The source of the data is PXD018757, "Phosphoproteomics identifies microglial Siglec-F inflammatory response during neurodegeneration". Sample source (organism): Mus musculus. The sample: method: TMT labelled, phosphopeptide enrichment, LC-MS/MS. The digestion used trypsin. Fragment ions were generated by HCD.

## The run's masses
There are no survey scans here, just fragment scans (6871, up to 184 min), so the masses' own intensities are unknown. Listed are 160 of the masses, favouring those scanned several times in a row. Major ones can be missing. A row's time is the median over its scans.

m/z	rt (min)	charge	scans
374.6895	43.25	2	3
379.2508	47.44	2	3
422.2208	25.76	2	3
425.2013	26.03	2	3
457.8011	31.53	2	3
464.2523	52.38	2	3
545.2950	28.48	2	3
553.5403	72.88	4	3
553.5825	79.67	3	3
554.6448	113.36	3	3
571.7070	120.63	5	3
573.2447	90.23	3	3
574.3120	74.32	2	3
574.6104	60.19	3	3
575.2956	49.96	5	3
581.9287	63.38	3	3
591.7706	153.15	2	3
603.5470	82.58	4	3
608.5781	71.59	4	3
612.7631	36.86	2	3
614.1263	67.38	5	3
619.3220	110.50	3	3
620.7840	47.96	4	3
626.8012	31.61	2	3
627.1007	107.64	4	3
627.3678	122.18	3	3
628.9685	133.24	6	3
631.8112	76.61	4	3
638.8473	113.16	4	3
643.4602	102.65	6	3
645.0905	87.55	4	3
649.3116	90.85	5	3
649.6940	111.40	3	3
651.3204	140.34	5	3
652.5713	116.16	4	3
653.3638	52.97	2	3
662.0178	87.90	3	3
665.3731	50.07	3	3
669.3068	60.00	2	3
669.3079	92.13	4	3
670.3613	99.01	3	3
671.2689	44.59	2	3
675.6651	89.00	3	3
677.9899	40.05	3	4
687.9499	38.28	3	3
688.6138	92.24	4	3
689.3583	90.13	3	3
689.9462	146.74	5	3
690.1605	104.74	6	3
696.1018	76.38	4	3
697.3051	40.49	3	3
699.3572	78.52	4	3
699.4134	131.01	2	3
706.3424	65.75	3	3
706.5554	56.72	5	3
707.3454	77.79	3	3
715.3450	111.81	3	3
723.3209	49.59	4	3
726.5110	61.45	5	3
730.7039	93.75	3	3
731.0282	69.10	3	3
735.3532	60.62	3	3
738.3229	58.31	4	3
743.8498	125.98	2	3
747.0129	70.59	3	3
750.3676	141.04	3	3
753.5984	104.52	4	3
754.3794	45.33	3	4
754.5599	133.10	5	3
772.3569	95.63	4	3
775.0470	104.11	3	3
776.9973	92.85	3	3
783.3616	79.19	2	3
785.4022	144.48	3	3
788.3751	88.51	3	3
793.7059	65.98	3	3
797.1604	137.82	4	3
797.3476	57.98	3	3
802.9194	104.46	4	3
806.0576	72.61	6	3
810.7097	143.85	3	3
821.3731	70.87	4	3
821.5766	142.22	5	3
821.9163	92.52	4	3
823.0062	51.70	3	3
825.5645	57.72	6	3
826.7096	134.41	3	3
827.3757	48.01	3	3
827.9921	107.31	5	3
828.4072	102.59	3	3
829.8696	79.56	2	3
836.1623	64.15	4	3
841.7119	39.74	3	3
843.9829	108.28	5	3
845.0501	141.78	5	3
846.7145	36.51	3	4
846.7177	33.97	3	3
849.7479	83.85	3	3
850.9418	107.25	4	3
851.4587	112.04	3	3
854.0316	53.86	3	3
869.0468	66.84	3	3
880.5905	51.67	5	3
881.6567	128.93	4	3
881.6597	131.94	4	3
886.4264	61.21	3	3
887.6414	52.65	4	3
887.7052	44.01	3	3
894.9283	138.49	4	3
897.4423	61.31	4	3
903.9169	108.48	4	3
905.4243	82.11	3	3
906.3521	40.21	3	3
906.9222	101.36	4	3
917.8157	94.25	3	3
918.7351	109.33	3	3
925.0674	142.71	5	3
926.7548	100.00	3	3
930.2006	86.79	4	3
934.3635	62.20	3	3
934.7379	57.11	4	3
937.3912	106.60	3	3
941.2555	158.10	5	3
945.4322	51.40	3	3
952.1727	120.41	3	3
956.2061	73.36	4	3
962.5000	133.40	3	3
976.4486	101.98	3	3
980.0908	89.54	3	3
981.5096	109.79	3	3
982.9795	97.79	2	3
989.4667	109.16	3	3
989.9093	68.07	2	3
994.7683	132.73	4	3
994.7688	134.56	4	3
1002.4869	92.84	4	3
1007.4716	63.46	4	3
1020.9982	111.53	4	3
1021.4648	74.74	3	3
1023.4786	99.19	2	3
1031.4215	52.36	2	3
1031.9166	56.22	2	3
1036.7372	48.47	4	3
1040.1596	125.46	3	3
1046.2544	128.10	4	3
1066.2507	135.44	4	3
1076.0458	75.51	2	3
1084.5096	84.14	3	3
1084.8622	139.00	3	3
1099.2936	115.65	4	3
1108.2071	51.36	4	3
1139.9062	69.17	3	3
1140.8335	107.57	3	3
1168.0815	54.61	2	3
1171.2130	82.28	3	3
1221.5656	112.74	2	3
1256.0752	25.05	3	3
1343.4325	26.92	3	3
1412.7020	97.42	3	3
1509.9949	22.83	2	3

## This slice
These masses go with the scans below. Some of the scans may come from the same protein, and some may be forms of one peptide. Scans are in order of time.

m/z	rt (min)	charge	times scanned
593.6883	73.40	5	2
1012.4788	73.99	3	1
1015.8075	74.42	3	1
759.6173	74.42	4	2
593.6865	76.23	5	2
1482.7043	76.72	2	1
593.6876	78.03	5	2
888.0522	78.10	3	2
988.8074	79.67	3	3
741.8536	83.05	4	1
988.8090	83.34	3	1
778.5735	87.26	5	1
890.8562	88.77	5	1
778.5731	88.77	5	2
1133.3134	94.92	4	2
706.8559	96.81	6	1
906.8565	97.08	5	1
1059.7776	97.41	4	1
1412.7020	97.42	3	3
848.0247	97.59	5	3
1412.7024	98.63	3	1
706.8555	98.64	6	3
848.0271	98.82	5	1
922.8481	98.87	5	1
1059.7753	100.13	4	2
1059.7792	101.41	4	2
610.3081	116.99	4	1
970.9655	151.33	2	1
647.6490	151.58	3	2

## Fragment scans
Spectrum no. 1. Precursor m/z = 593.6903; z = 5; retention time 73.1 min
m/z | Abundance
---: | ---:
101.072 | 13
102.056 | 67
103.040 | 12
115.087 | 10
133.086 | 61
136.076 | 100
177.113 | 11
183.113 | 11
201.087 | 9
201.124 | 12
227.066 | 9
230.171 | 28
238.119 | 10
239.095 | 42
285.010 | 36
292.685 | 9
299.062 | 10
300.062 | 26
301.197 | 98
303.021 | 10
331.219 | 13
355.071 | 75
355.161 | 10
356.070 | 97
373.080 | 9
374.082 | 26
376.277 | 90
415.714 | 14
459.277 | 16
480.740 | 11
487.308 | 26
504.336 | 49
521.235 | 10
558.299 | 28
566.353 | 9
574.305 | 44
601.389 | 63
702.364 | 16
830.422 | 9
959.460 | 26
Candidate: (tmt)-TQDQQEYY(ph)VTTPGAEVEDPQK(tmt) - very weak, 25%; alternatively (tmt)-TQDQQEY(ph)YVTTPGAEVEDPQK(tmt) - very weak, 25%; alternatively (tmt)-TQDQQEYYVTT(ph)PGAEVEDPQK(tmt) - very weak, 25%; alternatively (tmt)-TQDQQEYYVT(ph)TPGAEVEDPQK(tmt) - very weak, 5%
These differ only in where the modification sits.
Peaks accounted for, taking the likeliest candidate: 101.07: imm Q; 102.06: imm E; 136.08: imm Y; 183.11: internal VT-H2O; 201.09: internal AE; 201.12: internal VT; 230.17: cleaved tag; 292.69: y3-NH3++; 301.20: y3++; 331.22: b1; 355.16: internal PGAE; 376.28: y1; 459.28: b2; 487.31: y2-NH3; 504.34: y2; 574.31: b3; 601.39: y3; 702.36: b4; 830.42: b5; 959.46: b6

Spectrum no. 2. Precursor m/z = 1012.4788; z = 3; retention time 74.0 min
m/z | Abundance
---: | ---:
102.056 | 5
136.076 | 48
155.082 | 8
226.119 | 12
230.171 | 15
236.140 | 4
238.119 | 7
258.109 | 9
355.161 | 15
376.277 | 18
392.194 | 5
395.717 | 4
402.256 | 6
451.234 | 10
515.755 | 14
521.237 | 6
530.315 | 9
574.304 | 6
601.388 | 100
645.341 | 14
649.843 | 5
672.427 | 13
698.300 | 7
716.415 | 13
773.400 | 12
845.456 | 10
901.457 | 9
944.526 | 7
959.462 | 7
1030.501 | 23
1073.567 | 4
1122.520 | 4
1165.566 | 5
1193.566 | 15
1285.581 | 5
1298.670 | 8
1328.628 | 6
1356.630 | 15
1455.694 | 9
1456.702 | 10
Candidate: (tmt)-TQDQQEYYVTT(ph)PGAEVEDPQK(tmt)A - weak, 40%; alternatively (tmt)-TQDQQEYYVT(ph)TPGAEVEDPQK(tmt)A - very weak, 15%
These differ only in where the modification sits.
Peaks accounted for, taking the likeliest candidate: 102.06: imm E; 136.08: imm Y; 230.17: cleaved tag; 574.30: b3; 672.43: y4; 959.46: b6; 1122.52: b7; 1285.58: b8

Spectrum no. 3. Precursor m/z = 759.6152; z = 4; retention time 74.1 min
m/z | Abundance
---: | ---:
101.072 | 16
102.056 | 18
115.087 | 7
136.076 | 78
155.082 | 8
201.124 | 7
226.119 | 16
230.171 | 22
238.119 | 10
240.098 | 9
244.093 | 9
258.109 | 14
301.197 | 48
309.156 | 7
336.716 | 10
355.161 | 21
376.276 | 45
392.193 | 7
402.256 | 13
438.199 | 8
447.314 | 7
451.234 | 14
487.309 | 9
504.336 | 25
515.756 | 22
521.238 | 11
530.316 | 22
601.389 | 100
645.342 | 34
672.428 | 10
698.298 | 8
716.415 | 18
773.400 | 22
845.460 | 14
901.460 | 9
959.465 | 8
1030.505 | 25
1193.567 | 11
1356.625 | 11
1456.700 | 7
Candidate: unknown

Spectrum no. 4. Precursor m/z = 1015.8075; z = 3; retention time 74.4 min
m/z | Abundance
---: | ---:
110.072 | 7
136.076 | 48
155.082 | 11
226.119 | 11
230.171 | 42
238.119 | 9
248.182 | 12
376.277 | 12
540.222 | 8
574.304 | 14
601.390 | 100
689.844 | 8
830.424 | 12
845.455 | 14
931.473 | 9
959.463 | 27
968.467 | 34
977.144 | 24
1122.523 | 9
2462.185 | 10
Candidate: (tmt)-TQDQQEYY(ph)VTT(ph)PGAEVEDPQK(tmt) via the M+1 peak - weak, 40%; alternatively (tmt)-TQDQQEYYVT(ph)T(ph)PGAEVEDPQK(tmt) via the M+1 peak - very weak, 35%; alternatively (tmt)-TQDQQEYY(ph)VT(ph)TPGAEVEDPQK(tmt) via the M+1 peak - very weak, 10%
These differ only in where the modification sits.
Peaks accounted for, taking the likeliest candidate: 136.08: imm Y; 155.08: internal PG; 226.12: internal PQ; 230.17: cleaved tag; 376.28: y1; 574.30: b3; 601.39: y3; 830.42: b5; 845.46: y5; 931.47: a6; 959.46: b6; 1122.52: b7

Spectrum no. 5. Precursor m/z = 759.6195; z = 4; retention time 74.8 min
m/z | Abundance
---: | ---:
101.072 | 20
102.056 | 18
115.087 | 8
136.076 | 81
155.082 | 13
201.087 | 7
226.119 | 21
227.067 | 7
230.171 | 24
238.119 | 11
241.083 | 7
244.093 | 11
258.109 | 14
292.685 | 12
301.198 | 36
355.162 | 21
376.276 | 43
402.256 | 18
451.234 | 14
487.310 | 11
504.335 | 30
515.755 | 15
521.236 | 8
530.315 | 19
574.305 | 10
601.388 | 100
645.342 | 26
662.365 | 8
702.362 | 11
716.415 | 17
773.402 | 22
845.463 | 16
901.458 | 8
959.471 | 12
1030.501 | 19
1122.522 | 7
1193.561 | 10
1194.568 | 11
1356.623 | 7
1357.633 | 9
Candidate: not identified

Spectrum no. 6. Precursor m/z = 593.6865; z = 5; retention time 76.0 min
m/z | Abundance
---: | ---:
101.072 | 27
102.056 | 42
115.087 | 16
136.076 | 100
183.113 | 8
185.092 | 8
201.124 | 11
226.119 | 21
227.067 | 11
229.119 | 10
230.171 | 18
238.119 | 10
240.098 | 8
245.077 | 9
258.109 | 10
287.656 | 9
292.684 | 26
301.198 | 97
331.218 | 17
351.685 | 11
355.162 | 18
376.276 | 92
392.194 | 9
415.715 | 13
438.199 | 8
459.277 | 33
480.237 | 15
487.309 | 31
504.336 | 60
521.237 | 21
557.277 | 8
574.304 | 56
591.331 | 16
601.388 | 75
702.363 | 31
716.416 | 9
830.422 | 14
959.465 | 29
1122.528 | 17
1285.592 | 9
Candidate: (tmt)-TQDQQEYYVTT(ph)PGAEVEDPQK(tmt) - moderate, 75%; alternatively (tmt)-TQDQQEYYVT(ph)TPGAEVEDPQK(tmt) - very weak, 20%
These differ only in where the modification sits.
Peaks accounted for, taking the likeliest candidate: 101.07: imm Q; 102.06: imm E; 136.08: imm Y; 183.11: internal VT-H2O; 201.12: internal VT; 226.12: internal PQ; 227.07: internal ED-H2O; 229.12: internal EV; 230.17: cleaved tag; 240.10: internal QE-H2O; 245.08: internal ED; 258.11: internal QE; 292.68: y3-NH3++; 301.20: y3++; 331.22: b1; 355.16: internal PGAE; 376.28: y1; 459.28: b2; 487.31: y2-NH3; 504.34: y2; 557.28: b3-NH3; 574.30: b3; 601.39: y3; 702.36: b4; 716.42: y4; 830.42: b5; 959.47: b6; 1122.53: b7; 1285.59: b8

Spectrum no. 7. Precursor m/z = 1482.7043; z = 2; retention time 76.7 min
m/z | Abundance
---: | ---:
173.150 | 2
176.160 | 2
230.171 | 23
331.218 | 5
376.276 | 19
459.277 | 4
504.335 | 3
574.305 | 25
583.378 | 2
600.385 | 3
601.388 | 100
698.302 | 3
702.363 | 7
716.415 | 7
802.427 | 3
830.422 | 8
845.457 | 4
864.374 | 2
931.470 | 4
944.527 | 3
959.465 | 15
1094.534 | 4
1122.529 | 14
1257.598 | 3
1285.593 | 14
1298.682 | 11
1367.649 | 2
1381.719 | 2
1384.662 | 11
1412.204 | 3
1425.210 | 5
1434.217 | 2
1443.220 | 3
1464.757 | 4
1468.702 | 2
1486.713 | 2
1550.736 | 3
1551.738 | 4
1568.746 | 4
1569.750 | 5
Candidate: (tmt)-TQDQQEYYVTT(ph)PGAEVEDPQK(tmt) - strong, 90%; alternatively (tmt)-TQDQQEYYVT(ph)TPGAEVEDPQK(tmt) - very weak, 5%
These differ only in where the modification sits.
Peaks accounted for, taking the likeliest candidate: 230.17: cleaved tag; 331.22: b1; 376.28: y1; 459.28: b2; 504.34: y2; 574.31: b3; 583.38: y3-H2O; 601.39: y3; 702.36: b4; 716.42: y4; 802.43: a5; 830.42: b5; 845.46: y5; 931.47: a6; 944.53: y6; 959.47: b6; 1094.53: a7; 1122.53: b7; 1257.60: a8; 1285.59: b8; 1298.68: y10; 1381.72: y11-H3PO4; 1384.66: b9; 1568.75: b11-H3PO4; 1569.75: b11-H3PO4 13C

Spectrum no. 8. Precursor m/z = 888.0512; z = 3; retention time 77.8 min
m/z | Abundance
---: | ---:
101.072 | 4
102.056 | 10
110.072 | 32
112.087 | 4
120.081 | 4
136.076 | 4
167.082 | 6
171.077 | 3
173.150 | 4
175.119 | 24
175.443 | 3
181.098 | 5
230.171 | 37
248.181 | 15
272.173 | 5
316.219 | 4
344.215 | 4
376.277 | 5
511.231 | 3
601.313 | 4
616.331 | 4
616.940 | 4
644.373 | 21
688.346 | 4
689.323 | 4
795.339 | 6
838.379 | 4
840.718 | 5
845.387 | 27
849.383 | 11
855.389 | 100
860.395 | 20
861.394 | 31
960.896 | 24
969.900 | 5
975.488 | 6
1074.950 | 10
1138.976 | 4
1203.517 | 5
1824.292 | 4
Candidate: (tmt)-NQEEDC(cam)TPRDDFS(ph)DVEQLR - very strong, 98%
Peaks accounted for: 101.07: imm Q; 102.06: imm E; 112.09: imm R-NH3; 120.08: imm F; 175.12: y1; 230.17: cleaved tag; 316.22: a1; 344.22: b1; 601.31: b3; 644.37: y5; 795.34: b11++; 845.39: b5; 855.39: precursor-H3PO4+++; 860.40: y14-H3PO4++; 960.90: b14-H3PO4++; 975.49: y8-H3PO4; 1074.95: b16-H3PO4++; 1138.98: b17-H3PO4++; 1203.52: b8

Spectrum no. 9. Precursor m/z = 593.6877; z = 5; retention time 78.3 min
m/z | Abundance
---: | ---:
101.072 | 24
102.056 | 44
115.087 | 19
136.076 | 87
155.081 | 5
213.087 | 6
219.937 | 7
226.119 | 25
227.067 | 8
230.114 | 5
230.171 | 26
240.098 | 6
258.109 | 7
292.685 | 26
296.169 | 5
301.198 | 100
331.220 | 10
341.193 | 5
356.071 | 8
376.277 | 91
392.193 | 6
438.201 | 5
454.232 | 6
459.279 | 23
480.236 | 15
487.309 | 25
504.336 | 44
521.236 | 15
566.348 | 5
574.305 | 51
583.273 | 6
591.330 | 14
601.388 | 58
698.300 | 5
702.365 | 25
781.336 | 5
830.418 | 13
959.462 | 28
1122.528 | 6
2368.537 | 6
The same neutral mass as scan 7, at another charge, but 2 min later. The peaks in common include scan 7's b3, b4, b5, b6, b7, y1, y2 and y3.
Candidate: (tmt)-TQDQQEYYVTT(ph)PGAEVEDPQK(tmt) - weak, 60%; alternatively (tmt)-TQDQQEYY(ph)VTTPGAEVEDPQK(tmt) - very weak, 15%; alternatively (tmt)-TQDQQEYYVT(ph)TPGAEVEDPQK(tmt) - very weak, 15%
These differ only in where the modification sits.
Peaks accounted for, taking the likeliest candidate: 101.07: imm Q; 102.06: imm E; 136.08: imm Y; 155.08: internal PG; 213.09: internal DP; 226.12: internal PQ; 230.11: internal QE-CO; 230.17: cleaved tag; 240.10: internal QE-H2O; 258.11: internal QE; 292.69: y3-NH3++; 301.20: y3++; 331.22: b1; 376.28: y1; 454.23: internal PGAEV; 459.28: b2; 487.31: y2-NH3; 504.34: y2; 574.31: b3; 583.27: internal PGAEVE; 601.39: y3; 702.37: b4; 830.42: b5; 959.46: b6; 1122.53: b7

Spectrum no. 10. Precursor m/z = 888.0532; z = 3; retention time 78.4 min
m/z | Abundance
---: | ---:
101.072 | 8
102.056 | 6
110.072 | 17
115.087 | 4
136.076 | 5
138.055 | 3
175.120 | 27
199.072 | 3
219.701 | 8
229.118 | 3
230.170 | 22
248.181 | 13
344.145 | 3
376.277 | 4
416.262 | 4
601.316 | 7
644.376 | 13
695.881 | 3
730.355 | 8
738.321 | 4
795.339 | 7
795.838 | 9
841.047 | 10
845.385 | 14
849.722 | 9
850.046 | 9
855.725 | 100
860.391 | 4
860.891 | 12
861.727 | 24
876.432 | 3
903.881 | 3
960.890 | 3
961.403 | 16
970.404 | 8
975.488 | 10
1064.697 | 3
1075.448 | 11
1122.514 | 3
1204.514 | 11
Same precursor as scan 8. The peaks in common include that scan's b3, b5, b11++, y1 and y5.
Candidate: (tmt)-NQEEDC(cam)TPRDDFS(ph)DVEQLR - strong, 90%
Peaks accounted for: 101.07: imm Q; 102.06: imm E; 175.12: y1; 230.17: cleaved tag; 344.15: internal DVE; 416.26: y3; 601.32: b3; 644.38: y5; 730.36: b4; 795.34: b11++; 795.84: b11++ 13C; 845.39: b5; 860.39: y14-H3PO4++; 960.89: b14-H3PO4++; 975.49: y8-H3PO4

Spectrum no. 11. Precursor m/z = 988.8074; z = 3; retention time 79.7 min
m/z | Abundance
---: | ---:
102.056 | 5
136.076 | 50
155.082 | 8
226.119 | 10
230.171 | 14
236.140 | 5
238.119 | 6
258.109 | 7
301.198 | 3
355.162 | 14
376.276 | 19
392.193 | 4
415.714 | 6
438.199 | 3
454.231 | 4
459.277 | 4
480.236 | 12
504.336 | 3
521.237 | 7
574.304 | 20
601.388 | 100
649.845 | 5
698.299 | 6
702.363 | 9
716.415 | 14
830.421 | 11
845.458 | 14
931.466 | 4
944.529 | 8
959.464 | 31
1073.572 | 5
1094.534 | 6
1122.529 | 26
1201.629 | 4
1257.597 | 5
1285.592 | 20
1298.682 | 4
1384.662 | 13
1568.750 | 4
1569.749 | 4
Same neutral mass as scan 7, in a different charge state, but 3 min later. The peaks in common include that scan's b9, y1, y2, y3, y4, y5, y6 and y10.
Candidate: (tmt)-TQDQQEYYVTT(ph)PGAEVEDPQK(tmt) - moderate, 80%; alternatively (tmt)-TQDQQEYYVT(ph)TPGAEVEDPQK(tmt) - very weak, 20%
These differ only in where the modification sits.
Peaks accounted for, taking the likeliest candidate: 102.06: imm E; 136.08: imm Y; 155.08: internal PG; 226.12: internal PQ; 230.17: cleaved tag; 258.11: internal QE; 301.20: y3++; 355.16: internal PGAE; 376.28: y1; 454.23: internal PGAEV; 459.28: b2; 504.34: y2; 574.30: b3; 601.39: y3; 649.85: y10++; 702.36: b4; 716.42: y4; 830.42: b5; 845.46: y5; 931.47: a6; 944.53: y6; 959.46: b6; 1073.57: y7; 1094.53: a7; 1122.53: b7; 1201.63: y9; 1257.60: a8; 1285.59: b8; 1298.68: y10; 1384.66: b9; 1568.75: b11-H3PO4; 1569.75: b11-H3PO4 13C

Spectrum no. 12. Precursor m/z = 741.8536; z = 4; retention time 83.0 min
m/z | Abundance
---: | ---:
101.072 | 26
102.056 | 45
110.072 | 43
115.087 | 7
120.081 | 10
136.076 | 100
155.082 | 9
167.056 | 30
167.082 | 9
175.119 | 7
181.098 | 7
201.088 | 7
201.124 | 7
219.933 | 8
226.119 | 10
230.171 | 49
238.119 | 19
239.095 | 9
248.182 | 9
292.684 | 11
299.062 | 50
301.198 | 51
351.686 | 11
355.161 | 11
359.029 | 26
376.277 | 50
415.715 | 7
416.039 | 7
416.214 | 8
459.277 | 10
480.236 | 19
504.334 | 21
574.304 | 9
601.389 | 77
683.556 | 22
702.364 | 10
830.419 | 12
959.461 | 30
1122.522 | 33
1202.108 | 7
Candidate: (tmt)-TQDQQEYYVTT(ph)PGAEVEDPQK(tmt) - weak, 40%; alternatively (tmt)-TQDQQEYY(ph)VTTPGAEVEDPQK(tmt) - weak, 40%; alternatively (tmt)-TQDQQEYYVT(ph)TPGAEVEDPQK(tmt) - very weak, 10%
These differ only in where the modification sits.
Peaks accounted for, taking the likeliest candidate: 101.07: imm Q; 102.06: imm E; 136.08: imm Y; 155.08: internal PG; 201.09: internal AE; 201.12: internal VT; 226.12: internal PQ; 230.17: cleaved tag; 292.68: y3-NH3++; 301.20: y3++; 355.16: internal PGAE; 376.28: y1; 459.28: b2; 504.33: y2; 574.30: b3; 601.39: y3; 702.36: b4; 830.42: b5; 959.46: b6; 1122.52: b7

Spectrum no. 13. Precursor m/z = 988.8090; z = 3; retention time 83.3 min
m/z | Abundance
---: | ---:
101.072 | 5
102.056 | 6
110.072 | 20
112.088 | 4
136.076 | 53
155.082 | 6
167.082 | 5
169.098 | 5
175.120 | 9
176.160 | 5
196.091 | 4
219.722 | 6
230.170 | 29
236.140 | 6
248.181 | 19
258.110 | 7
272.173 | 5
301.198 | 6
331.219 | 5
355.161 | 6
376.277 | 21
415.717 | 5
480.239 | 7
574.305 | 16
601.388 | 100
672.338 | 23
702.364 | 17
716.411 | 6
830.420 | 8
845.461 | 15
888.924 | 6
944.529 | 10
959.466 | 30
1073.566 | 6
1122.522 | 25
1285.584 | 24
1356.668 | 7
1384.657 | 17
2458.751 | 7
The same neutral mass as scan 7, at another charge, but 7 min later. Shared peaks include that scan's b7, b8, b9, y1, y3, y4, y5 and y6.
Candidate: (tmt)-TQDQQEYYVTT(ph)PGAEVEDPQK(tmt) - strong, 90%; alternatively (tmt)-TQDQQEYYVT(ph)TPGAEVEDPQK(tmt) - very weak, 10%
These differ only in where the modification sits.
Peaks accounted for, taking the likeliest candidate: 101.07: imm Q; 102.06: imm E; 136.08: imm Y; 155.08: internal PG; 230.17: cleaved tag; 258.11: internal QE; 301.20: y3++; 331.22: b1; 355.16: internal PGAE; 376.28: y1; 574.31: b3; 601.39: y3; 702.36: b4; 716.41: y4; 830.42: b5; 845.46: y5; 944.53: y6; 959.47: b6; 1073.57: y7; 1122.52: b7; 1285.58: b8; 1356.67: a9; 1384.66: b9

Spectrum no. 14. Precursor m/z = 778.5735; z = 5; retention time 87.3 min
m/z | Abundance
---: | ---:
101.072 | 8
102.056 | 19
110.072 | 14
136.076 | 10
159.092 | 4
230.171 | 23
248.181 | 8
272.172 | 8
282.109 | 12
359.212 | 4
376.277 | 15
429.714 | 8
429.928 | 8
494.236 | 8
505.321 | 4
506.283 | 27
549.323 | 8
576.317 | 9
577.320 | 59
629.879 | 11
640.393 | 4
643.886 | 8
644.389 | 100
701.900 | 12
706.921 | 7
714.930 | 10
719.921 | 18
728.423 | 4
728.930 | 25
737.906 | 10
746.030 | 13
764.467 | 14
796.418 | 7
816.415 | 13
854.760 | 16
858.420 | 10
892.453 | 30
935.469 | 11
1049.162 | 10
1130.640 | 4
Candidate: (tmt)-EFAPS(ph)DEELDSYRHGEEWDPQK(tmt)AEEK(tmt) - strong, 85%
Peaks accounted for: 101.07: imm Q; 102.06: imm E; 110.07: imm H; 136.08: imm Y; 159.09: imm W; 230.17: cleaved tag; 359.21: b1; 376.28: y1; 429.93: y7+++; 505.32: y2; 506.28: b2; 549.32: a3; 577.32: b3; 644.39: y7++; 701.90: y8++; 816.42: y16+++; 854.76: y17+++; 858.42: b6-H3PO4; 892.45: y18+++; 935.47: y19+++

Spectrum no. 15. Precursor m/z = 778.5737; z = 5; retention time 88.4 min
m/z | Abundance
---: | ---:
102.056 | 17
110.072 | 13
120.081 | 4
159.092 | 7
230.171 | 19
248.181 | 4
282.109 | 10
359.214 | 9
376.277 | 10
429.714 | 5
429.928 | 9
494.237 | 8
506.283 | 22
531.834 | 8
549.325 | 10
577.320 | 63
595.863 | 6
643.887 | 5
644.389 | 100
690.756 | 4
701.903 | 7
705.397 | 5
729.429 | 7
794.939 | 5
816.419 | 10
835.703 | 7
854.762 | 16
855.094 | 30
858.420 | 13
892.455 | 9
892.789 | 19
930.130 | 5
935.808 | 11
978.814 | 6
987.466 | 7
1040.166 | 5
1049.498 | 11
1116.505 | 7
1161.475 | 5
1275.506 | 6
The same precursor as scan 14. Recurring here: scan 14's b3, y1, y7++, y7+++, y8++, y16+++, y17+++ and y18+++.
Candidate: (tmt)-EFAPS(ph)DEELDSYRHGEEWDPQK(tmt)AEEK(tmt) - very strong, 99%
Peaks accounted for: 102.06: imm E; 110.07: imm H; 120.08: imm F; 159.09: imm W; 230.17: cleaved tag; 359.21: b1; 376.28: y1; 429.93: y7+++; 506.28: b2; 531.83: y5++; 549.33: a3; 577.32: b3; 595.86: y6++; 644.39: y7++; 701.90: y8++; 705.40: y4; 794.94: y9++; 816.42: y16+++; 854.76: y17+++; 855.09: y17+++ 13C; 858.42: b6-H3PO4; 892.46: y18+++; 892.79: y18+++ 13C; 987.47: b7-H3PO4; 1116.51: b8-H3PO4

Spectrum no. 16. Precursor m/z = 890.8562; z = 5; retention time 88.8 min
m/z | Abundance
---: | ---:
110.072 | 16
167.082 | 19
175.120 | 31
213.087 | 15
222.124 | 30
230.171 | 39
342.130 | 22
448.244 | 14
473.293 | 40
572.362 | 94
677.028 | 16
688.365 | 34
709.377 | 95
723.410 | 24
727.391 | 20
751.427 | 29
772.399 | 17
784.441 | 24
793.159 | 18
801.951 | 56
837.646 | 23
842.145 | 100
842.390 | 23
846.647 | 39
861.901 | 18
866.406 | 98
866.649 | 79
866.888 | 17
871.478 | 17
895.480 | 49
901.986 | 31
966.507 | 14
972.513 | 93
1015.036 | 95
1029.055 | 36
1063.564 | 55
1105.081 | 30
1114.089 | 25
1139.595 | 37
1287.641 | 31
Candidate: (tmt)-ATAVPDSLC(cam)K(tmt)TPEDIST(ph)PPEGTK(tmt)PC(cam)LQTPVTSER - moderate, 80%; alternatively (tmt)-ATAVPDSLC(cam)K(tmt)TPEDIS(ph)TPPEGTK(tmt)PC(cam)LQTPVTSER - very weak, 10%
These differ only in where the modification sits.
Peaks accounted for, taking the likeliest candidate: 175.12: y1; 213.09: internal PD; 230.17: cleaved tag; 342.13: internal PED; 473.29: b3; 572.36: b4; 677.03: y16+++; 688.37: y6; 709.38: y17+++; 751.43: b10++; 784.44: b6; 801.95: b11++; 871.48: b7; 901.99: y14++; 966.51: y15++; 972.51: b14++; 1015.04: y16++; 1029.06: b15++; 1063.56: y17++; 1105.08: y18-H3PO4++; 1114.09: b17-H3PO4++; 1287.64: y11

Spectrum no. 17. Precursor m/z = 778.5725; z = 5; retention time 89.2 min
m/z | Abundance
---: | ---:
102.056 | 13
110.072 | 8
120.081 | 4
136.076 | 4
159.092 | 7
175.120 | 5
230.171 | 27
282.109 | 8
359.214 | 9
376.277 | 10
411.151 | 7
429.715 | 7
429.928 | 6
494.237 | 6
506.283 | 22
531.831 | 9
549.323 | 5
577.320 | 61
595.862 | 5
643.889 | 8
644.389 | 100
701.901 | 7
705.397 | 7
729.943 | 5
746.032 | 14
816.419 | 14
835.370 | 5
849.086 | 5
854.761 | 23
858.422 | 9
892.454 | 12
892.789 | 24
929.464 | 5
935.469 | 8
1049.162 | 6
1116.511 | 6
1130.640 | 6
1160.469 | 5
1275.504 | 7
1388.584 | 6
Same precursor as scan 14, but 2 min later. Shared peaks include scan 14's y1, y7++, y7+++, y8++, y16+++, y17+++, y18+++ and y19+++.
Candidate: (tmt)-EFAPS(ph)DEELDSYRHGEEWDPQK(tmt)AEEK(tmt) - very strong, 98%
Peaks accounted for: 102.06: imm E; 110.07: imm H; 120.08: imm F; 136.08: imm Y; 159.09: imm W; 230.17: cleaved tag; 359.21: b1; 376.28: y1; 429.93: y7+++; 506.28: b2; 531.83: y5++; 549.32: a3; 577.32: b3; 595.86: y6++; 644.39: y7++; 701.90: y8++; 705.40: y4; 816.42: y16+++; 854.76: y17+++; 858.42: b6-H3PO4; 892.45: y18+++; 892.79: y18+++ 13C; 935.47: y19+++; 1116.51: b8-H3PO4

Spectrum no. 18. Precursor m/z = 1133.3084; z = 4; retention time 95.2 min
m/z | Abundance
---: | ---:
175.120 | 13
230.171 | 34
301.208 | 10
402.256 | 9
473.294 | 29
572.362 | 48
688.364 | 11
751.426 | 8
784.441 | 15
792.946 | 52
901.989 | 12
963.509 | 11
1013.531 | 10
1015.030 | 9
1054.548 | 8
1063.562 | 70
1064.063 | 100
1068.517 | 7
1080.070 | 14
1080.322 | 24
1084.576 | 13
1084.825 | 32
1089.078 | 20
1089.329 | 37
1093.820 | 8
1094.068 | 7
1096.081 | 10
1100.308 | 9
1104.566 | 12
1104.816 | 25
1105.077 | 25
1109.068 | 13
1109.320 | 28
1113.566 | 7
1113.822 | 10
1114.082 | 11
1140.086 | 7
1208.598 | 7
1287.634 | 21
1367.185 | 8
Candidate: (tmt)-ATAVPDSLC(cam)K(tmt)T(ph)PEDIST(ph)PPEGTK(tmt)PC(cam)LQTPVTSER - weak, 55%; alternatively (tmt)-ATAVPDSLC(cam)K(tmt)T(ph)PEDIS(ph)TPPEGTK(tmt)PC(cam)LQTPVTSER - very weak, 20%; alternatively (tmt)-ATAVPDS(ph)LC(cam)K(tmt)TPEDIST(ph)PPEGTK(tmt)PC(cam)LQTPVTSER - very weak, 10%
These differ only in where the modification sits.
Peaks accounted for, taking the likeliest candidate: 175.12: y1; 230.17: cleaved tag; 301.21: b1; 402.26: b2; 473.29: b3; 572.36: b4; 688.36: y6; 751.43: b10++; 784.44: b6; 792.95: b11-H3PO4++; 901.99: y14++; 963.51: b14-H3PO4++; 1013.53: y9-NH3; 1015.03: y16++; 1054.55: y17-H2O++; 1063.56: y17++; 1064.06: y17++ 13C; 1105.08: y18-H3PO4++; 1287.63: y11

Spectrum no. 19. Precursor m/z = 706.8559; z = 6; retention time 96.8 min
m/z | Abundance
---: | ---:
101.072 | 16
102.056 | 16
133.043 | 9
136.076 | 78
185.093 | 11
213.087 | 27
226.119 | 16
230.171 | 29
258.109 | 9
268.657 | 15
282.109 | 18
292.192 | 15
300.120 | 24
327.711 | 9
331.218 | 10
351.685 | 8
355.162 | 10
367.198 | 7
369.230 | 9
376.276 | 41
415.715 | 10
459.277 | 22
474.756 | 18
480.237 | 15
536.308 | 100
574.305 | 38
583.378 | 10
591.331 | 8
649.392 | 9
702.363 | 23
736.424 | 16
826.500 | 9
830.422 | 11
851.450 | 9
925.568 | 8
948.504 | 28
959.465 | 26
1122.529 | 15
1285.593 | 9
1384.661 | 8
Compared with scan 13, this peptide measures about 1271.69 Da heavier. Recurring here: that scan's b3, b4, b5, b6, b7, b8, b9 and y1.
Candidate: (tmt)-TQDQQEYYVTT(ph)PGAEVEDPQK(tmt)ATAVPDSLC(cam)K(tmt) - moderate, 65%; alternatively (tmt)-TQDQQEYYVTTPGAEVEDPQK(tmt)AT(ph)AVPDSLC(cam)K(tmt) - very weak, 20%; alternatively (tmt)-TQDQQEYYVT(ph)TPGAEVEDPQK(tmt)ATAVPDSLC(cam)K(tmt) - very weak, 15%
These differ only in where the modification sits.
Peaks accounted for, taking the likeliest candidate: 101.07: imm Q; 102.06: imm E; 133.04: imm C(cam); 136.08: imm Y; 185.09: internal DP-CO; 213.09: internal DP; 226.12: internal PQ; 230.17: cleaved tag; 258.11: internal QE; 268.66: y2++; 282.11: internal PDS-H2O; 300.12: internal PDS; 331.22: b1; 355.16: internal PGAE; 376.28: y1; 459.28: b2; 474.76: y6++; 536.31: y2; 574.31: b3; 583.38: internal PQK(tmt); 649.39: y3; 702.36: b4; 736.42: y4; 826.50: internal PQK(tmt)ATA; 830.42: b5; 851.45: y5; 948.50: y6; 959.47: b6; 1122.53: b7; 1285.59: b8; 1384.66: b9

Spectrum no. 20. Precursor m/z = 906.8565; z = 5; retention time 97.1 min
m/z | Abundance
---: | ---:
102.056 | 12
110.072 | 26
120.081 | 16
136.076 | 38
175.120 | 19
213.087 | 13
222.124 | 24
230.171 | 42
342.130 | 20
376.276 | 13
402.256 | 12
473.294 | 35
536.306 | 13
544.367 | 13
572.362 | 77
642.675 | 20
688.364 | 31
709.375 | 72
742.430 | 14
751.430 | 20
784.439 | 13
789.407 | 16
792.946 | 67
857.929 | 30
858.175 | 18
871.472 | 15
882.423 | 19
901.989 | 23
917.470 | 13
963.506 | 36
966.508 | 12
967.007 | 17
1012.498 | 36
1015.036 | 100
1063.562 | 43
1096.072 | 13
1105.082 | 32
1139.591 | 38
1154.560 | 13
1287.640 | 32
Candidate: (tmt)-ATAVPDSLC(cam)K(tmt)T(ph)PEDIST(ph)PPEGTK(tmt)PC(cam)LQTPVTSER - strong, 90%; alternatively (tmt)-ATAVPDSLC(cam)K(tmt)T(ph)PEDIS(ph)TPPEGTK(tmt)PC(cam)LQTPVTSER - very weak, 5%
These differ only in where the modification sits.
Peaks accounted for, taking the likeliest candidate: 102.06: imm E; 175.12: y1; 213.09: internal PD; 230.17: cleaved tag; 342.13: internal PED; 402.26: b2; 473.29: b3; 544.37: a4; 572.36: b4; 688.36: y6; 709.38: y17+++; 742.43: b10-H2O++; 751.43: b10++; 784.44: b6; 789.41: y7; 792.95: b11-H3PO4++; 871.47: b7; 901.99: y14++; 917.47: y8; 963.51: b14-H3PO4++; 966.51: y15++; 967.01: y15++ 13C; 1012.50: b14++; 1015.04: y16++; 1063.56: y17++; 1105.08: y18-H3PO4++; 1287.64: y11

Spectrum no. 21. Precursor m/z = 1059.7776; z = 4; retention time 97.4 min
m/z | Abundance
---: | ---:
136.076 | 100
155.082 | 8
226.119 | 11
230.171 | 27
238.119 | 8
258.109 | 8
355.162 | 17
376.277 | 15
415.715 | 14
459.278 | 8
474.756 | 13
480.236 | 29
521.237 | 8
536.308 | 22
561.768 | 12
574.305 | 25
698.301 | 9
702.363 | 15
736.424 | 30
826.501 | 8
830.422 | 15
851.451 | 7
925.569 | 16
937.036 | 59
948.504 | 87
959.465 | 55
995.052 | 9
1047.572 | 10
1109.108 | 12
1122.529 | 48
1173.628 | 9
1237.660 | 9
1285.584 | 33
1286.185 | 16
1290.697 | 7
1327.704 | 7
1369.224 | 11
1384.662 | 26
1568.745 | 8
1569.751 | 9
Compared with scan 13, this peptide measures about 1271.68 Da heavier. Shared peaks include that scan's b3, b4, b5, b6, b7, b8, b9 and y1. Shifted by that mass, divided by the ion's charge: scan 13's y3++ to 937.04 (y13++ here).
Candidate: (tmt)-TQDQQEYYVTT(ph)PGAEVEDPQK(tmt)ATAVPDSLC(cam)K(tmt) - strong, 85%; alternatively (tmt)-TQDQQEYYVT(ph)TPGAEVEDPQK(tmt)ATAVPDSLC(cam)K(tmt) - very weak, 15%
These differ only in where the modification sits.
Peaks accounted for, taking the likeliest candidate: 136.08: imm Y; 155.08: internal PG; 226.12: internal PQ; 230.17: cleaved tag; 258.11: internal QE; 355.16: internal PGAE; 376.28: y1; 459.28: b2; 474.76: y6++; 536.31: y2; 574.31: b3; 702.36: b4; 736.42: y4; 826.50: internal PQK(tmt)ATA; 830.42: b5; 851.45: y5; 937.04: y13++; 948.50: y6; 959.47: b6; 1047.57: y7; 1122.53: b7; 1285.58: b8; 1290.70: y10; 1384.66: b9; 1568.75: b11-H3PO4; 1569.75: b11-H3PO4 13C

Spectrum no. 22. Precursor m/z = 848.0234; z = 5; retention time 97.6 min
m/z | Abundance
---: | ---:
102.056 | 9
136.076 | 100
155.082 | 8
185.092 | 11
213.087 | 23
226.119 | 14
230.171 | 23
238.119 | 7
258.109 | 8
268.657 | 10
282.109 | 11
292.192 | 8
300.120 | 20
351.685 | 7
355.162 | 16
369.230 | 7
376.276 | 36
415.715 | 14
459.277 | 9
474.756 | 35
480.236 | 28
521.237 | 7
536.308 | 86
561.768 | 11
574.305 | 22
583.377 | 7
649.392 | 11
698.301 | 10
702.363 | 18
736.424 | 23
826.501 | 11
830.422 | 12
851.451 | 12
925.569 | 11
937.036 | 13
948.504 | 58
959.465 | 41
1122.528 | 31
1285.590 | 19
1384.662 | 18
The same neutral mass as scan 21, in a different charge state and at about the same time. The peaks in common include that scan's b9, y1, y2, y4, y5, y6, y6++ and y13++.
Candidate: (tmt)-TQDQQEYYVTT(ph)PGAEVEDPQK(tmt)ATAVPDSLC(cam)K(tmt) - strong, 85%; alternatively (tmt)-TQDQQEYYVT(ph)TPGAEVEDPQK(tmt)ATAVPDSLC(cam)K(tmt) - very weak, 10%
These differ only in where the modification sits.
Peaks accounted for, taking the likeliest candidate: 102.06: imm E; 136.08: imm Y; 155.08: internal PG; 185.09: internal DP-CO; 213.09: internal DP; 226.12: internal PQ; 230.17: cleaved tag; 258.11: internal QE; 268.66: y2++; 282.11: internal PDS-H2O; 300.12: internal PDS; 355.16: internal PGAE; 376.28: y1; 459.28: b2; 474.76: y6++; 536.31: y2; 574.31: b3; 583.38: internal PQK(tmt); 649.39: y3; 702.36: b4; 736.42: y4; 826.50: internal PQK(tmt)ATA; 830.42: b5; 851.45: y5; 937.04: y13++; 948.50: y6; 959.47: b6; 1122.53: b7; 1285.59: b8; 1384.66: b9

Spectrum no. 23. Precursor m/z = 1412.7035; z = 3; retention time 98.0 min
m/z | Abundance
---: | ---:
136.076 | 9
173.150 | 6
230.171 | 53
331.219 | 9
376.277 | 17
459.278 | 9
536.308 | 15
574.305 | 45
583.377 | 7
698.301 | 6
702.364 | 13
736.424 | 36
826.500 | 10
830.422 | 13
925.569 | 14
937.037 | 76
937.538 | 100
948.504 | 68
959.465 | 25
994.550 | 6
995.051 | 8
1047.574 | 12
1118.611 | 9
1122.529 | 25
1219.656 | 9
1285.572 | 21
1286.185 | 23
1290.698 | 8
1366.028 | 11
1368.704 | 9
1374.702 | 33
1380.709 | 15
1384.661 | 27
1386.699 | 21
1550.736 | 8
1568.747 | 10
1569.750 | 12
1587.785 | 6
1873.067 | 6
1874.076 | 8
Same neutral mass as scan 21, in a different charge state. The peaks in common include that scan's b9, y1, y2, y4, y6, y7, y10 and y13++.
Candidate: (tmt)-TQDQQEYYVTT(ph)PGAEVEDPQK(tmt)ATAVPDSLC(cam)K(tmt) - strong, 85%; alternatively (tmt)-TQDQQEYYVT(ph)TPGAEVEDPQK(tmt)ATAVPDSLC(cam)K(tmt) - very weak, 15%
These differ only in where the modification sits.
Peaks accounted for, taking the likeliest candidate: 136.08: imm Y; 230.17: cleaved tag; 331.22: b1; 376.28: y1; 459.28: b2; 536.31: y2; 574.31: b3; 583.38: internal PQK(tmt); 702.36: b4; 736.42: y4; 826.50: internal PQK(tmt)ATA; 830.42: b5; 937.04: y13++; 937.54: y13++ 13C; 948.50: y6; 959.47: b6; 994.55: y14++; 995.05: y14++ 13C; 1047.57: y7; 1118.61: y8; 1122.53: b7; 1219.66: y9; 1290.70: y10; 1384.66: b9; 1550.74: b23-H2O++; 1568.75: b11-H3PO4; 1569.75: b11-H3PO4 13C; 1873.07: y13; 1874.08: y13 13C

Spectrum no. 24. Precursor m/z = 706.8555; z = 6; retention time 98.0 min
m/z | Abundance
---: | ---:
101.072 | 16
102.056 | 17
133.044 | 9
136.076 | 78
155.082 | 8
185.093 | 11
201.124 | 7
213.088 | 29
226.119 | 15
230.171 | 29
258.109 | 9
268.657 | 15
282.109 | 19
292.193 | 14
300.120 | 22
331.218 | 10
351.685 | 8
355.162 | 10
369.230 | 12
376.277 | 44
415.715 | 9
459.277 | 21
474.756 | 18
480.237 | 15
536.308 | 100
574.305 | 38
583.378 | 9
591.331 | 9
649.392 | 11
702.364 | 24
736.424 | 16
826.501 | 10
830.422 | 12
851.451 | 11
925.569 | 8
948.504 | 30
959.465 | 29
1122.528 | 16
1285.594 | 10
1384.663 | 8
Same neutral mass as scan 23, at another charge and at about the same time. The peaks in common include scan 23's b5, b6, b7, b9, y1, y2, y4 and y6.
Candidate: (tmt)-TQDQQEYYVTT(ph)PGAEVEDPQK(tmt)ATAVPDSLC(cam)K(tmt) - moderate, 65%; alternatively (tmt)-TQDQQEYYVTTPGAEVEDPQK(tmt)AT(ph)AVPDSLC(cam)K(tmt) - very weak, 20%; alternatively (tmt)-TQDQQEYYVT(ph)TPGAEVEDPQK(tmt)ATAVPDSLC(cam)K(tmt) - very weak, 15%
These differ only in where the modification sits.
Peaks accounted for, taking the likeliest candidate: 101.07: imm Q; 102.06: imm E; 133.04: imm C(cam); 136.08: imm Y; 155.08: internal PG; 185.09: internal DP-CO; 201.12: internal VT; 213.09: internal DP; 226.12: internal PQ; 230.17: cleaved tag; 258.11: internal QE; 268.66: y2++; 282.11: internal PDS-H2O; 300.12: internal PDS; 331.22: b1; 355.16: internal PGAE; 376.28: y1; 459.28: b2; 474.76: y6++; 536.31: y2; 574.31: b3; 583.38: internal PQK(tmt); 649.39: y3; 702.36: b4; 736.42: y4; 826.50: internal PQK(tmt)ATA; 830.42: b5; 851.45: y5; 948.50: y6; 959.47: b6; 1122.53: b7; 1285.59: b8; 1384.66: b9

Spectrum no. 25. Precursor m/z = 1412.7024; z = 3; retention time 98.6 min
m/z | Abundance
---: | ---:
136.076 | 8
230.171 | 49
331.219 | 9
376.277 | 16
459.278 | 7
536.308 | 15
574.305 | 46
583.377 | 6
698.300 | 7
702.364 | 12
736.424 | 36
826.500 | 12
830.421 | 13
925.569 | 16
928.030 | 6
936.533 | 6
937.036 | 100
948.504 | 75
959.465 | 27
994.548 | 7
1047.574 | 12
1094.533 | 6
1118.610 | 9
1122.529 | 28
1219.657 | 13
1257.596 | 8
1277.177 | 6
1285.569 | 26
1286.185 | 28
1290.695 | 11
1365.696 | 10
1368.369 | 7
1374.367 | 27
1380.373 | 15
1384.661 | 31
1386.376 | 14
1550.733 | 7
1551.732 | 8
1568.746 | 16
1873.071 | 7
Same precursor as scan 23. Shared peaks include that scan's y6, y7, y8, y9, y10, y13, y13++ and y14++.
Candidate: (tmt)-TQDQQEYYVTT(ph)PGAEVEDPQK(tmt)ATAVPDSLC(cam)K(tmt) - moderate, 80%; alternatively (tmt)-TQDQQEYYVT(ph)TPGAEVEDPQK(tmt)ATAVPDSLC(cam)K(tmt) - very weak, 15%
These differ only in where the modification sits.
Peaks accounted for, taking the likeliest candidate: 136.08: imm Y; 230.17: cleaved tag; 331.22: b1; 376.28: y1; 459.28: b2; 536.31: y2; 574.31: b3; 583.38: internal PQK(tmt); 702.36: b4; 736.42: y4; 826.50: internal PQK(tmt)ATA; 830.42: b5; 928.03: y13-H2O++; 937.04: y13++; 948.50: y6; 959.47: b6; 994.55: y14++; 1047.57: y7; 1094.53: a7; 1118.61: y8; 1122.53: b7; 1219.66: y9; 1277.18: y20-NH3++; 1290.70: y10; 1384.66: b9; 1550.73: b23-H2O++; 1568.75: b11-H3PO4; 1873.07: y13

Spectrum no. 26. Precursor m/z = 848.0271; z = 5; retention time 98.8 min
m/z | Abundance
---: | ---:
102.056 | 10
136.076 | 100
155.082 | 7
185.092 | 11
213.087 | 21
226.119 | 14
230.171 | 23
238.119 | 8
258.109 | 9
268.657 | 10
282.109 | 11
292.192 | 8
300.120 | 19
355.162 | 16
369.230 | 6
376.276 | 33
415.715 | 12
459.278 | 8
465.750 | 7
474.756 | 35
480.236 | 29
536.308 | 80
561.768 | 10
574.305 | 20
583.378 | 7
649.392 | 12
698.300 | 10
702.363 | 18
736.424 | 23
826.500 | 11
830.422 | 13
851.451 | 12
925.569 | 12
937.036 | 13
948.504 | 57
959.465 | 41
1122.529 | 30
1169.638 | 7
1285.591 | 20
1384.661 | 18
The same neutral mass as scan 23, at another charge. Recurring here: that scan's b6, b7, b9, y1, y2, y4, y6 and y13++.
Candidate: (tmt)-TQDQQEYYVTT(ph)PGAEVEDPQK(tmt)ATAVPDSLC(cam)K(tmt) - strong, 85%; alternatively (tmt)-TQDQQEYYVT(ph)TPGAEVEDPQK(tmt)ATAVPDSLC(cam)K(tmt) - very weak, 10%
These differ only in where the modification sits.
Peaks accounted for, taking the likeliest candidate: 102.06: imm E; 136.08: imm Y; 155.08: internal PG; 185.09: internal DP-CO; 213.09: internal DP; 226.12: internal PQ; 230.17: cleaved tag; 258.11: internal QE; 268.66: y2++; 282.11: internal PDS-H2O; 300.12: internal PDS; 355.16: internal PGAE; 376.28: y1; 459.28: b2; 465.75: y6-H2O++; 474.76: y6++; 536.31: y2; 574.31: b3; 583.38: internal PQK(tmt); 649.39: y3; 702.36: b4; 736.42: y4; 826.50: internal PQK(tmt)ATA; 830.42: b5; 851.45: y5; 937.04: y13++; 948.50: y6; 959.47: b6; 1122.53: b7; 1285.59: b8; 1384.66: b9

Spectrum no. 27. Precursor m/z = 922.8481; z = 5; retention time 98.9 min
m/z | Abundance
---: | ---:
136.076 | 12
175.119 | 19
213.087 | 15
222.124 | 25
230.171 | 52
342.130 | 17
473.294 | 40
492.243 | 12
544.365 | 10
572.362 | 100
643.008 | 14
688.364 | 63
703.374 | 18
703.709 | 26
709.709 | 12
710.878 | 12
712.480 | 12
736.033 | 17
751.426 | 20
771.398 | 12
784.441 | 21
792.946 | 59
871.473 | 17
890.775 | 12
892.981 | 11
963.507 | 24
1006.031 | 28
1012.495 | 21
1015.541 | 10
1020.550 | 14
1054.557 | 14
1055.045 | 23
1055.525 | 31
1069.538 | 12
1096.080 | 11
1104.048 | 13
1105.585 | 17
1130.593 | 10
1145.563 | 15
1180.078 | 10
Relative to scan 20, this peptide measures about 79.96 Da heavier. Shared peaks include that scan's b3, b4, b6, b7, b10++, b14++, y1 and y6. Shifted by that mass, divided by the ion's charge: scan 20's y17+++ to 736.03.
Candidate: (tmt)-ATAVPDSLC(cam)K(tmt)T(ph)PEDIST(ph)PPEGTK(tmt)PC(cam)LQT(ph)PVTSER - moderate, 75%; alternatively (tmt)-ATAVPDSLC(cam)K(tmt)T(ph)PEDIS(ph)TPPEGTK(tmt)PC(cam)LQT(ph)PVTSER - very weak, 10%
These differ only in where the modification sits.
Peaks accounted for, taking the likeliest candidate: 175.12: y1; 213.09: internal PD; 230.17: cleaved tag; 342.13: internal PED; 473.29: b3; 492.24: y4; 544.37: a4; 572.36: b4; 688.36: y6; 736.03: y17+++; 751.43: b10++; 771.40: y7-H3PO4; 784.44: b6; 792.95: b11-H3PO4++; 871.47: b7; 892.98: y14-H3PO4++; 963.51: b14-H3PO4++; 1006.03: y16-H3PO4++; 1012.50: b14++; 1054.56: y17-H3PO4++; 1104.05: b16-NH3++

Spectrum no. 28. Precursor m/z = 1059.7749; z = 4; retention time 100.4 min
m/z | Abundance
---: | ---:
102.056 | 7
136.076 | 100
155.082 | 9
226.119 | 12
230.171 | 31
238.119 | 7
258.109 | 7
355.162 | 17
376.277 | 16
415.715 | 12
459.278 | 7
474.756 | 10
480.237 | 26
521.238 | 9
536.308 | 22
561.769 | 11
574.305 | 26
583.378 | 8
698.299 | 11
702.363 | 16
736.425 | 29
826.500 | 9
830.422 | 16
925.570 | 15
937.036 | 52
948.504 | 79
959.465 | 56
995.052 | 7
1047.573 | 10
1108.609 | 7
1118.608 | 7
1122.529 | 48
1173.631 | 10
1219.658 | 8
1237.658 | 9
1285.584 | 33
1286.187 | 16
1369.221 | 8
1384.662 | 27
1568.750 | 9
Same neutral mass as scan 22, in a different charge state, but 3 min later. The peaks in common include that scan's b8, b9, y1, y2, y4, y6, y6++ and y13++.
Candidate: (tmt)-TQDQQEYYVTT(ph)PGAEVEDPQK(tmt)ATAVPDSLC(cam)K(tmt) - strong, 85%; alternatively (tmt)-TQDQQEYYVT(ph)TPGAEVEDPQK(tmt)ATAVPDSLC(cam)K(tmt) - very weak, 15%
These differ only in where the modification sits.
Peaks accounted for, taking the likeliest candidate: 102.06: imm E; 136.08: imm Y; 155.08: internal PG; 226.12: internal PQ; 230.17: cleaved tag; 258.11: internal QE; 355.16: internal PGAE; 376.28: y1; 459.28: b2; 474.76: y6++; 536.31: y2; 574.31: b3; 583.38: internal PQK(tmt); 702.36: b4; 736.43: y4; 826.50: internal PQK(tmt)ATA; 830.42: b5; 937.04: y13++; 948.50: y6; 959.47: b6; 1047.57: y7; 1108.61: y16++; 1118.61: y8; 1122.53: b7; 1219.66: y9; 1285.58: b8; 1384.66: b9; 1568.75: b11-H3PO4

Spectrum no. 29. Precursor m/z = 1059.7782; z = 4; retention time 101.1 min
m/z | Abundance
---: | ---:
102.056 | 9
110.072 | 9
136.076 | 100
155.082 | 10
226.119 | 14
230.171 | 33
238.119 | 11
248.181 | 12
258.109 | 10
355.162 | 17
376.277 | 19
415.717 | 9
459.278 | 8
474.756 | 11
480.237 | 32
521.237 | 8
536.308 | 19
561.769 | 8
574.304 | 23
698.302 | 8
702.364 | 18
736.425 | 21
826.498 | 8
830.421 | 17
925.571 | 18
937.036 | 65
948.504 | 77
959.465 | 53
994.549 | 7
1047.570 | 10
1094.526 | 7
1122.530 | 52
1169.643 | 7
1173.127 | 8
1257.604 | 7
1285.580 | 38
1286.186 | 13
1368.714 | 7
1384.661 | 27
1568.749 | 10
Same precursor as scan 21, but 4 min later. Recurring here: scan 21's b9, y1, y2, y4, y6, y6++, y7 and y13++.
Candidate: (tmt)-TQDQQEYYVTT(ph)PGAEVEDPQK(tmt)ATAVPDSLC(cam)K(tmt) - strong, 85%; alternatively (tmt)-TQDQQEYYVT(ph)TPGAEVEDPQK(tmt)ATAVPDSLC(cam)K(tmt) - very weak, 15%
These differ only in where the modification sits.
Peaks accounted for, taking the likeliest candidate: 102.06: imm E; 136.08: imm Y; 155.08: internal PG; 226.12: internal PQ; 230.17: cleaved tag; 258.11: internal QE; 355.16: internal PGAE; 376.28: y1; 459.28: b2; 474.76: y6++; 536.31: y2; 574.30: b3; 702.36: b4; 736.43: y4; 826.50: internal PQK(tmt)ATA; 830.42: b5; 937.04: y13++; 948.50: y6; 959.47: b6; 994.55: y14++; 1047.57: y7; 1122.53: b7; 1173.13: y17++; 1384.66: b9; 1568.75: b11-H3PO4

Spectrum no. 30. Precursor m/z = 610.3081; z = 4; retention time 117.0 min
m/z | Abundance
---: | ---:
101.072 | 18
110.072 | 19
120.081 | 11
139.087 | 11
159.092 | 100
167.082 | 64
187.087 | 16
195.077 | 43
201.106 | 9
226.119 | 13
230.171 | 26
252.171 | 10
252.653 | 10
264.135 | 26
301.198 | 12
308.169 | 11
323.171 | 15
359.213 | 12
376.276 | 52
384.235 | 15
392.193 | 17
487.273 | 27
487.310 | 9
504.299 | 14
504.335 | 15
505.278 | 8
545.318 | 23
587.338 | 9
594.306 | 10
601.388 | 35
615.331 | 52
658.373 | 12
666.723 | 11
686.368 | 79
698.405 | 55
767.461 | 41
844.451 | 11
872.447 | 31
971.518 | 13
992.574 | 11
Candidate: (tmt)-EQQAWVIS(ph)PPQPS(ph)PQK(tmt) - very strong, 99%
Peaks accounted for: 101.07: imm Q; 159.09: imm W; 226.12: internal PQ; 230.17: cleaved tag; 301.20: y3++; 323.17: internal PPQ; 359.21: b1; 376.28: y1; 384.24: y5-H3PO4++; 487.27: b2; 487.31: y2-NH3; 504.34: y2; 545.32: y8-H3PO4++; 587.34: a3; 594.31: y8++; 601.39: y3; 615.33: b3; 658.37: a4; 686.37: b4; 767.46: y5-H3PO4; 844.45: a5; 872.45: b5; 971.52: b6; 992.57: y7-H3PO4

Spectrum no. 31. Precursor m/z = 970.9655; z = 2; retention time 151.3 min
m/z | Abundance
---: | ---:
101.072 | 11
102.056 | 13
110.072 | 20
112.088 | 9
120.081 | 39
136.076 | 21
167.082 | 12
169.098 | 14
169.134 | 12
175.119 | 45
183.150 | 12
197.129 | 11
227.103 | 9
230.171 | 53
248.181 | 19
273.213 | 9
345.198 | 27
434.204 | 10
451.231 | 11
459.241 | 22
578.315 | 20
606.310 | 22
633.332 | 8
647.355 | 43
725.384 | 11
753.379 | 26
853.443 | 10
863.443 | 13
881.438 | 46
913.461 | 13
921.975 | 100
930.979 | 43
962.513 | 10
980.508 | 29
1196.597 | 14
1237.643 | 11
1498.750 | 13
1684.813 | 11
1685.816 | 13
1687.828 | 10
Candidate: (tmt)-DNFFQVFS(ph)PVFER - very strong, 99%
Peaks accounted for: 101.07: imm Q; 102.06: imm E; 112.09: imm R-NH3; 120.08: imm F; 169.13: internal PV-CO; 175.12: y1; 197.13: internal PV; 230.17: cleaved tag; 345.20: b1; 434.20: y3-NH3; 451.23: y3; 459.24: b2; 578.32: a3; 606.31: b3; 647.36: y5; 725.38: a4; 753.38: b4; 853.44: a5; 863.44: y7-H3PO4; 881.44: b5; 921.98: precursor-H3PO4++; 980.51: b6; 1196.60: b8-H3PO4; 1237.64: y10-H3PO4; 1498.75: y12-H3PO4

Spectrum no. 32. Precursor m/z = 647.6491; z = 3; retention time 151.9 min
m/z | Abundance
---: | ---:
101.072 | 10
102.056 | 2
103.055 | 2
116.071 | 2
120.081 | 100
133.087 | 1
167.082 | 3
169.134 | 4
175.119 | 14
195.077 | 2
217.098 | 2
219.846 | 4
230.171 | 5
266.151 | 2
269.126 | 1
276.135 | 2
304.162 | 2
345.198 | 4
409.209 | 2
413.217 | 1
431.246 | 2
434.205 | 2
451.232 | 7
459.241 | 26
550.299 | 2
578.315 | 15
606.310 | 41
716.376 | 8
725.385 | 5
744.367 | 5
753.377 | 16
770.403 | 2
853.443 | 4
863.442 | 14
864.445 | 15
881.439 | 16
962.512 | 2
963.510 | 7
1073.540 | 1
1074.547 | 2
Same neutral mass as scan 31, at another charge. Recurring here: scan 31's b1, b2, b3, b4, b5, y1 and y3.
Candidate: (tmt)-DNFFQVFS(ph)PVFER - very strong, 99%
Peaks accounted for: 101.07: imm Q; 102.06: imm E; 120.08: imm F; 175.12: y1; 230.17: cleaved tag; 276.14: internal FQ; 304.16: y2; 345.20: b1; 431.25: a2; 434.21: y3-NH3; 451.23: y3; 459.24: b2; 550.30: y4; 578.32: a3; 606.31: b3; 716.38: y6-H3PO4; 725.39: a4; 753.38: b4; 853.44: a5; 863.44: y7-H3PO4; 864.45: y7-H3PO4 13C; 881.44: b5

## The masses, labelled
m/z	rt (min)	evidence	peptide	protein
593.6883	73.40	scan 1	(tmt)-TQDQQEYY(ph)VTTPGAEVEDPQK(tmt) (site uncertain)	Ank2
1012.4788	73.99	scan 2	(tmt)-TQDQQEYYVTT(ph)PGAEVEDPQK(tmt)A (only a guess)	Ank2, if the peptide is right
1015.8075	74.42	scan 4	(tmt)-TQDQQEYY(ph)VTT(ph)PGAEVEDPQK(tmt) via the M+1 peak (site uncertain)	Ank2
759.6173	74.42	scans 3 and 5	not assigned	-
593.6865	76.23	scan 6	(tmt)-TQDQQEYYVTT(ph)PGAEVEDPQK(tmt) (site uncertain)	Ank2
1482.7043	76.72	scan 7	(tmt)-TQDQQEYYVTT(ph)PGAEVEDPQK(tmt) (site uncertain)	Ank2
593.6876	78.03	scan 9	(tmt)-TQDQQEYYVTT(ph)PGAEVEDPQK(tmt) (site uncertain)	Ank2
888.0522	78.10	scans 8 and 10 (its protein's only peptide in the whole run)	(tmt)-NQEEDC(cam)TPRDDFS(ph)DVEQLR	Ndfip2 (rests on one peptide)
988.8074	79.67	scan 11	(tmt)-TQDQQEYYVTT(ph)PGAEVEDPQK(tmt) (site uncertain)	Ank2
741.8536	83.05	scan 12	(tmt)-TQDQQEYYVTT(ph)PGAEVEDPQK(tmt) (site uncertain)	Ank2
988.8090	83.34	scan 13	(tmt)-TQDQQEYYVTT(ph)PGAEVEDPQK(tmt) (site uncertain)	Ank2
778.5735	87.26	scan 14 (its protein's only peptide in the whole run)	(tmt)-EFAPS(ph)DEELDSYRHGEEWDPQK(tmt)AEEK(tmt)	Spag7 (rests on one peptide)
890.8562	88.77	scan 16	(tmt)-ATAVPDSLC(cam)K(tmt)TPEDIST(ph)PPEGTK(tmt)PC(cam)LQTPVTSER (site uncertain)	Ank2
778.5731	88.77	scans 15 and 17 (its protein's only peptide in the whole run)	(tmt)-EFAPS(ph)DEELDSYRHGEEWDPQK(tmt)AEEK(tmt)	Spag7 (rests on one peptide)
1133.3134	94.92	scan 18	(tmt)-ATAVPDSLC(cam)K(tmt)T(ph)PEDIST(ph)PPEGTK(tmt)PC(cam)LQTPVTSER (site uncertain)	Ank2
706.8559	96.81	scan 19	(tmt)-TQDQQEYYVTT(ph)PGAEVEDPQK(tmt)ATAVPDSLC(cam)K(tmt) (site uncertain)	Ank2
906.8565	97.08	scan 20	(tmt)-ATAVPDSLC(cam)K(tmt)T(ph)PEDIST(ph)PPEGTK(tmt)PC(cam)LQTPVTSER (site uncertain)	Ank2
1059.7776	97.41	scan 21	(tmt)-TQDQQEYYVTT(ph)PGAEVEDPQK(tmt)ATAVPDSLC(cam)K(tmt) (site uncertain)	Ank2
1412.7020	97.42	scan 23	(tmt)-TQDQQEYYVTT(ph)PGAEVEDPQK(tmt)ATAVPDSLC(cam)K(tmt) (site uncertain)	Ank2
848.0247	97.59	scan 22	(tmt)-TQDQQEYYVTT(ph)PGAEVEDPQK(tmt)ATAVPDSLC(cam)K(tmt) (site uncertain)	Ank2
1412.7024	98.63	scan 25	(tmt)-TQDQQEYYVTT(ph)PGAEVEDPQK(tmt)ATAVPDSLC(cam)K(tmt) (site uncertain)	Ank2
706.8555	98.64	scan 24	(tmt)-TQDQQEYYVTT(ph)PGAEVEDPQK(tmt)ATAVPDSLC(cam)K(tmt) (site uncertain)	Ank2
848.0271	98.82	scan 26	(tmt)-TQDQQEYYVTT(ph)PGAEVEDPQK(tmt)ATAVPDSLC(cam)K(tmt) (site uncertain)	Ank2
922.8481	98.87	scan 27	(tmt)-ATAVPDSLC(cam)K(tmt)T(ph)PEDIST(ph)PPEGTK(tmt)PC(cam)LQT(ph)PVTSER (site uncertain)	Ank2
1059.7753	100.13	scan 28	(tmt)-TQDQQEYYVTT(ph)PGAEVEDPQK(tmt)ATAVPDSLC(cam)K(tmt) (site uncertain)	Ank2
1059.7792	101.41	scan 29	(tmt)-TQDQQEYYVTT(ph)PGAEVEDPQK(tmt)ATAVPDSLC(cam)K(tmt) (site uncertain)	Ank2
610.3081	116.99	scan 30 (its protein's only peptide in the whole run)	(tmt)-EQQAWVIS(ph)PPQPS(ph)PQK(tmt)	Camsap2 (rests on one peptide)
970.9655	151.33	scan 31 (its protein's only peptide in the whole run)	(tmt)-DNFFQVFS(ph)PVFER	Dnajc2 (rests on one peptide)
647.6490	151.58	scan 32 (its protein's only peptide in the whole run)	(tmt)-DNFFQVFS(ph)PVFER	Dnajc2 (rests on one peptide)

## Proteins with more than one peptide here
- Scans 1, 4, 6, 7, 9, 11, 12, 13, 16, 18, 19, 20, 21, 22, 23, 24, 25, 26, 27, 28 and 29: 3 peptides of Ankyrin-2 (Ank2, Q8C8R3). These scans cover residues 3708-3762 of its 3898 residues. Scan 2 may belong here too.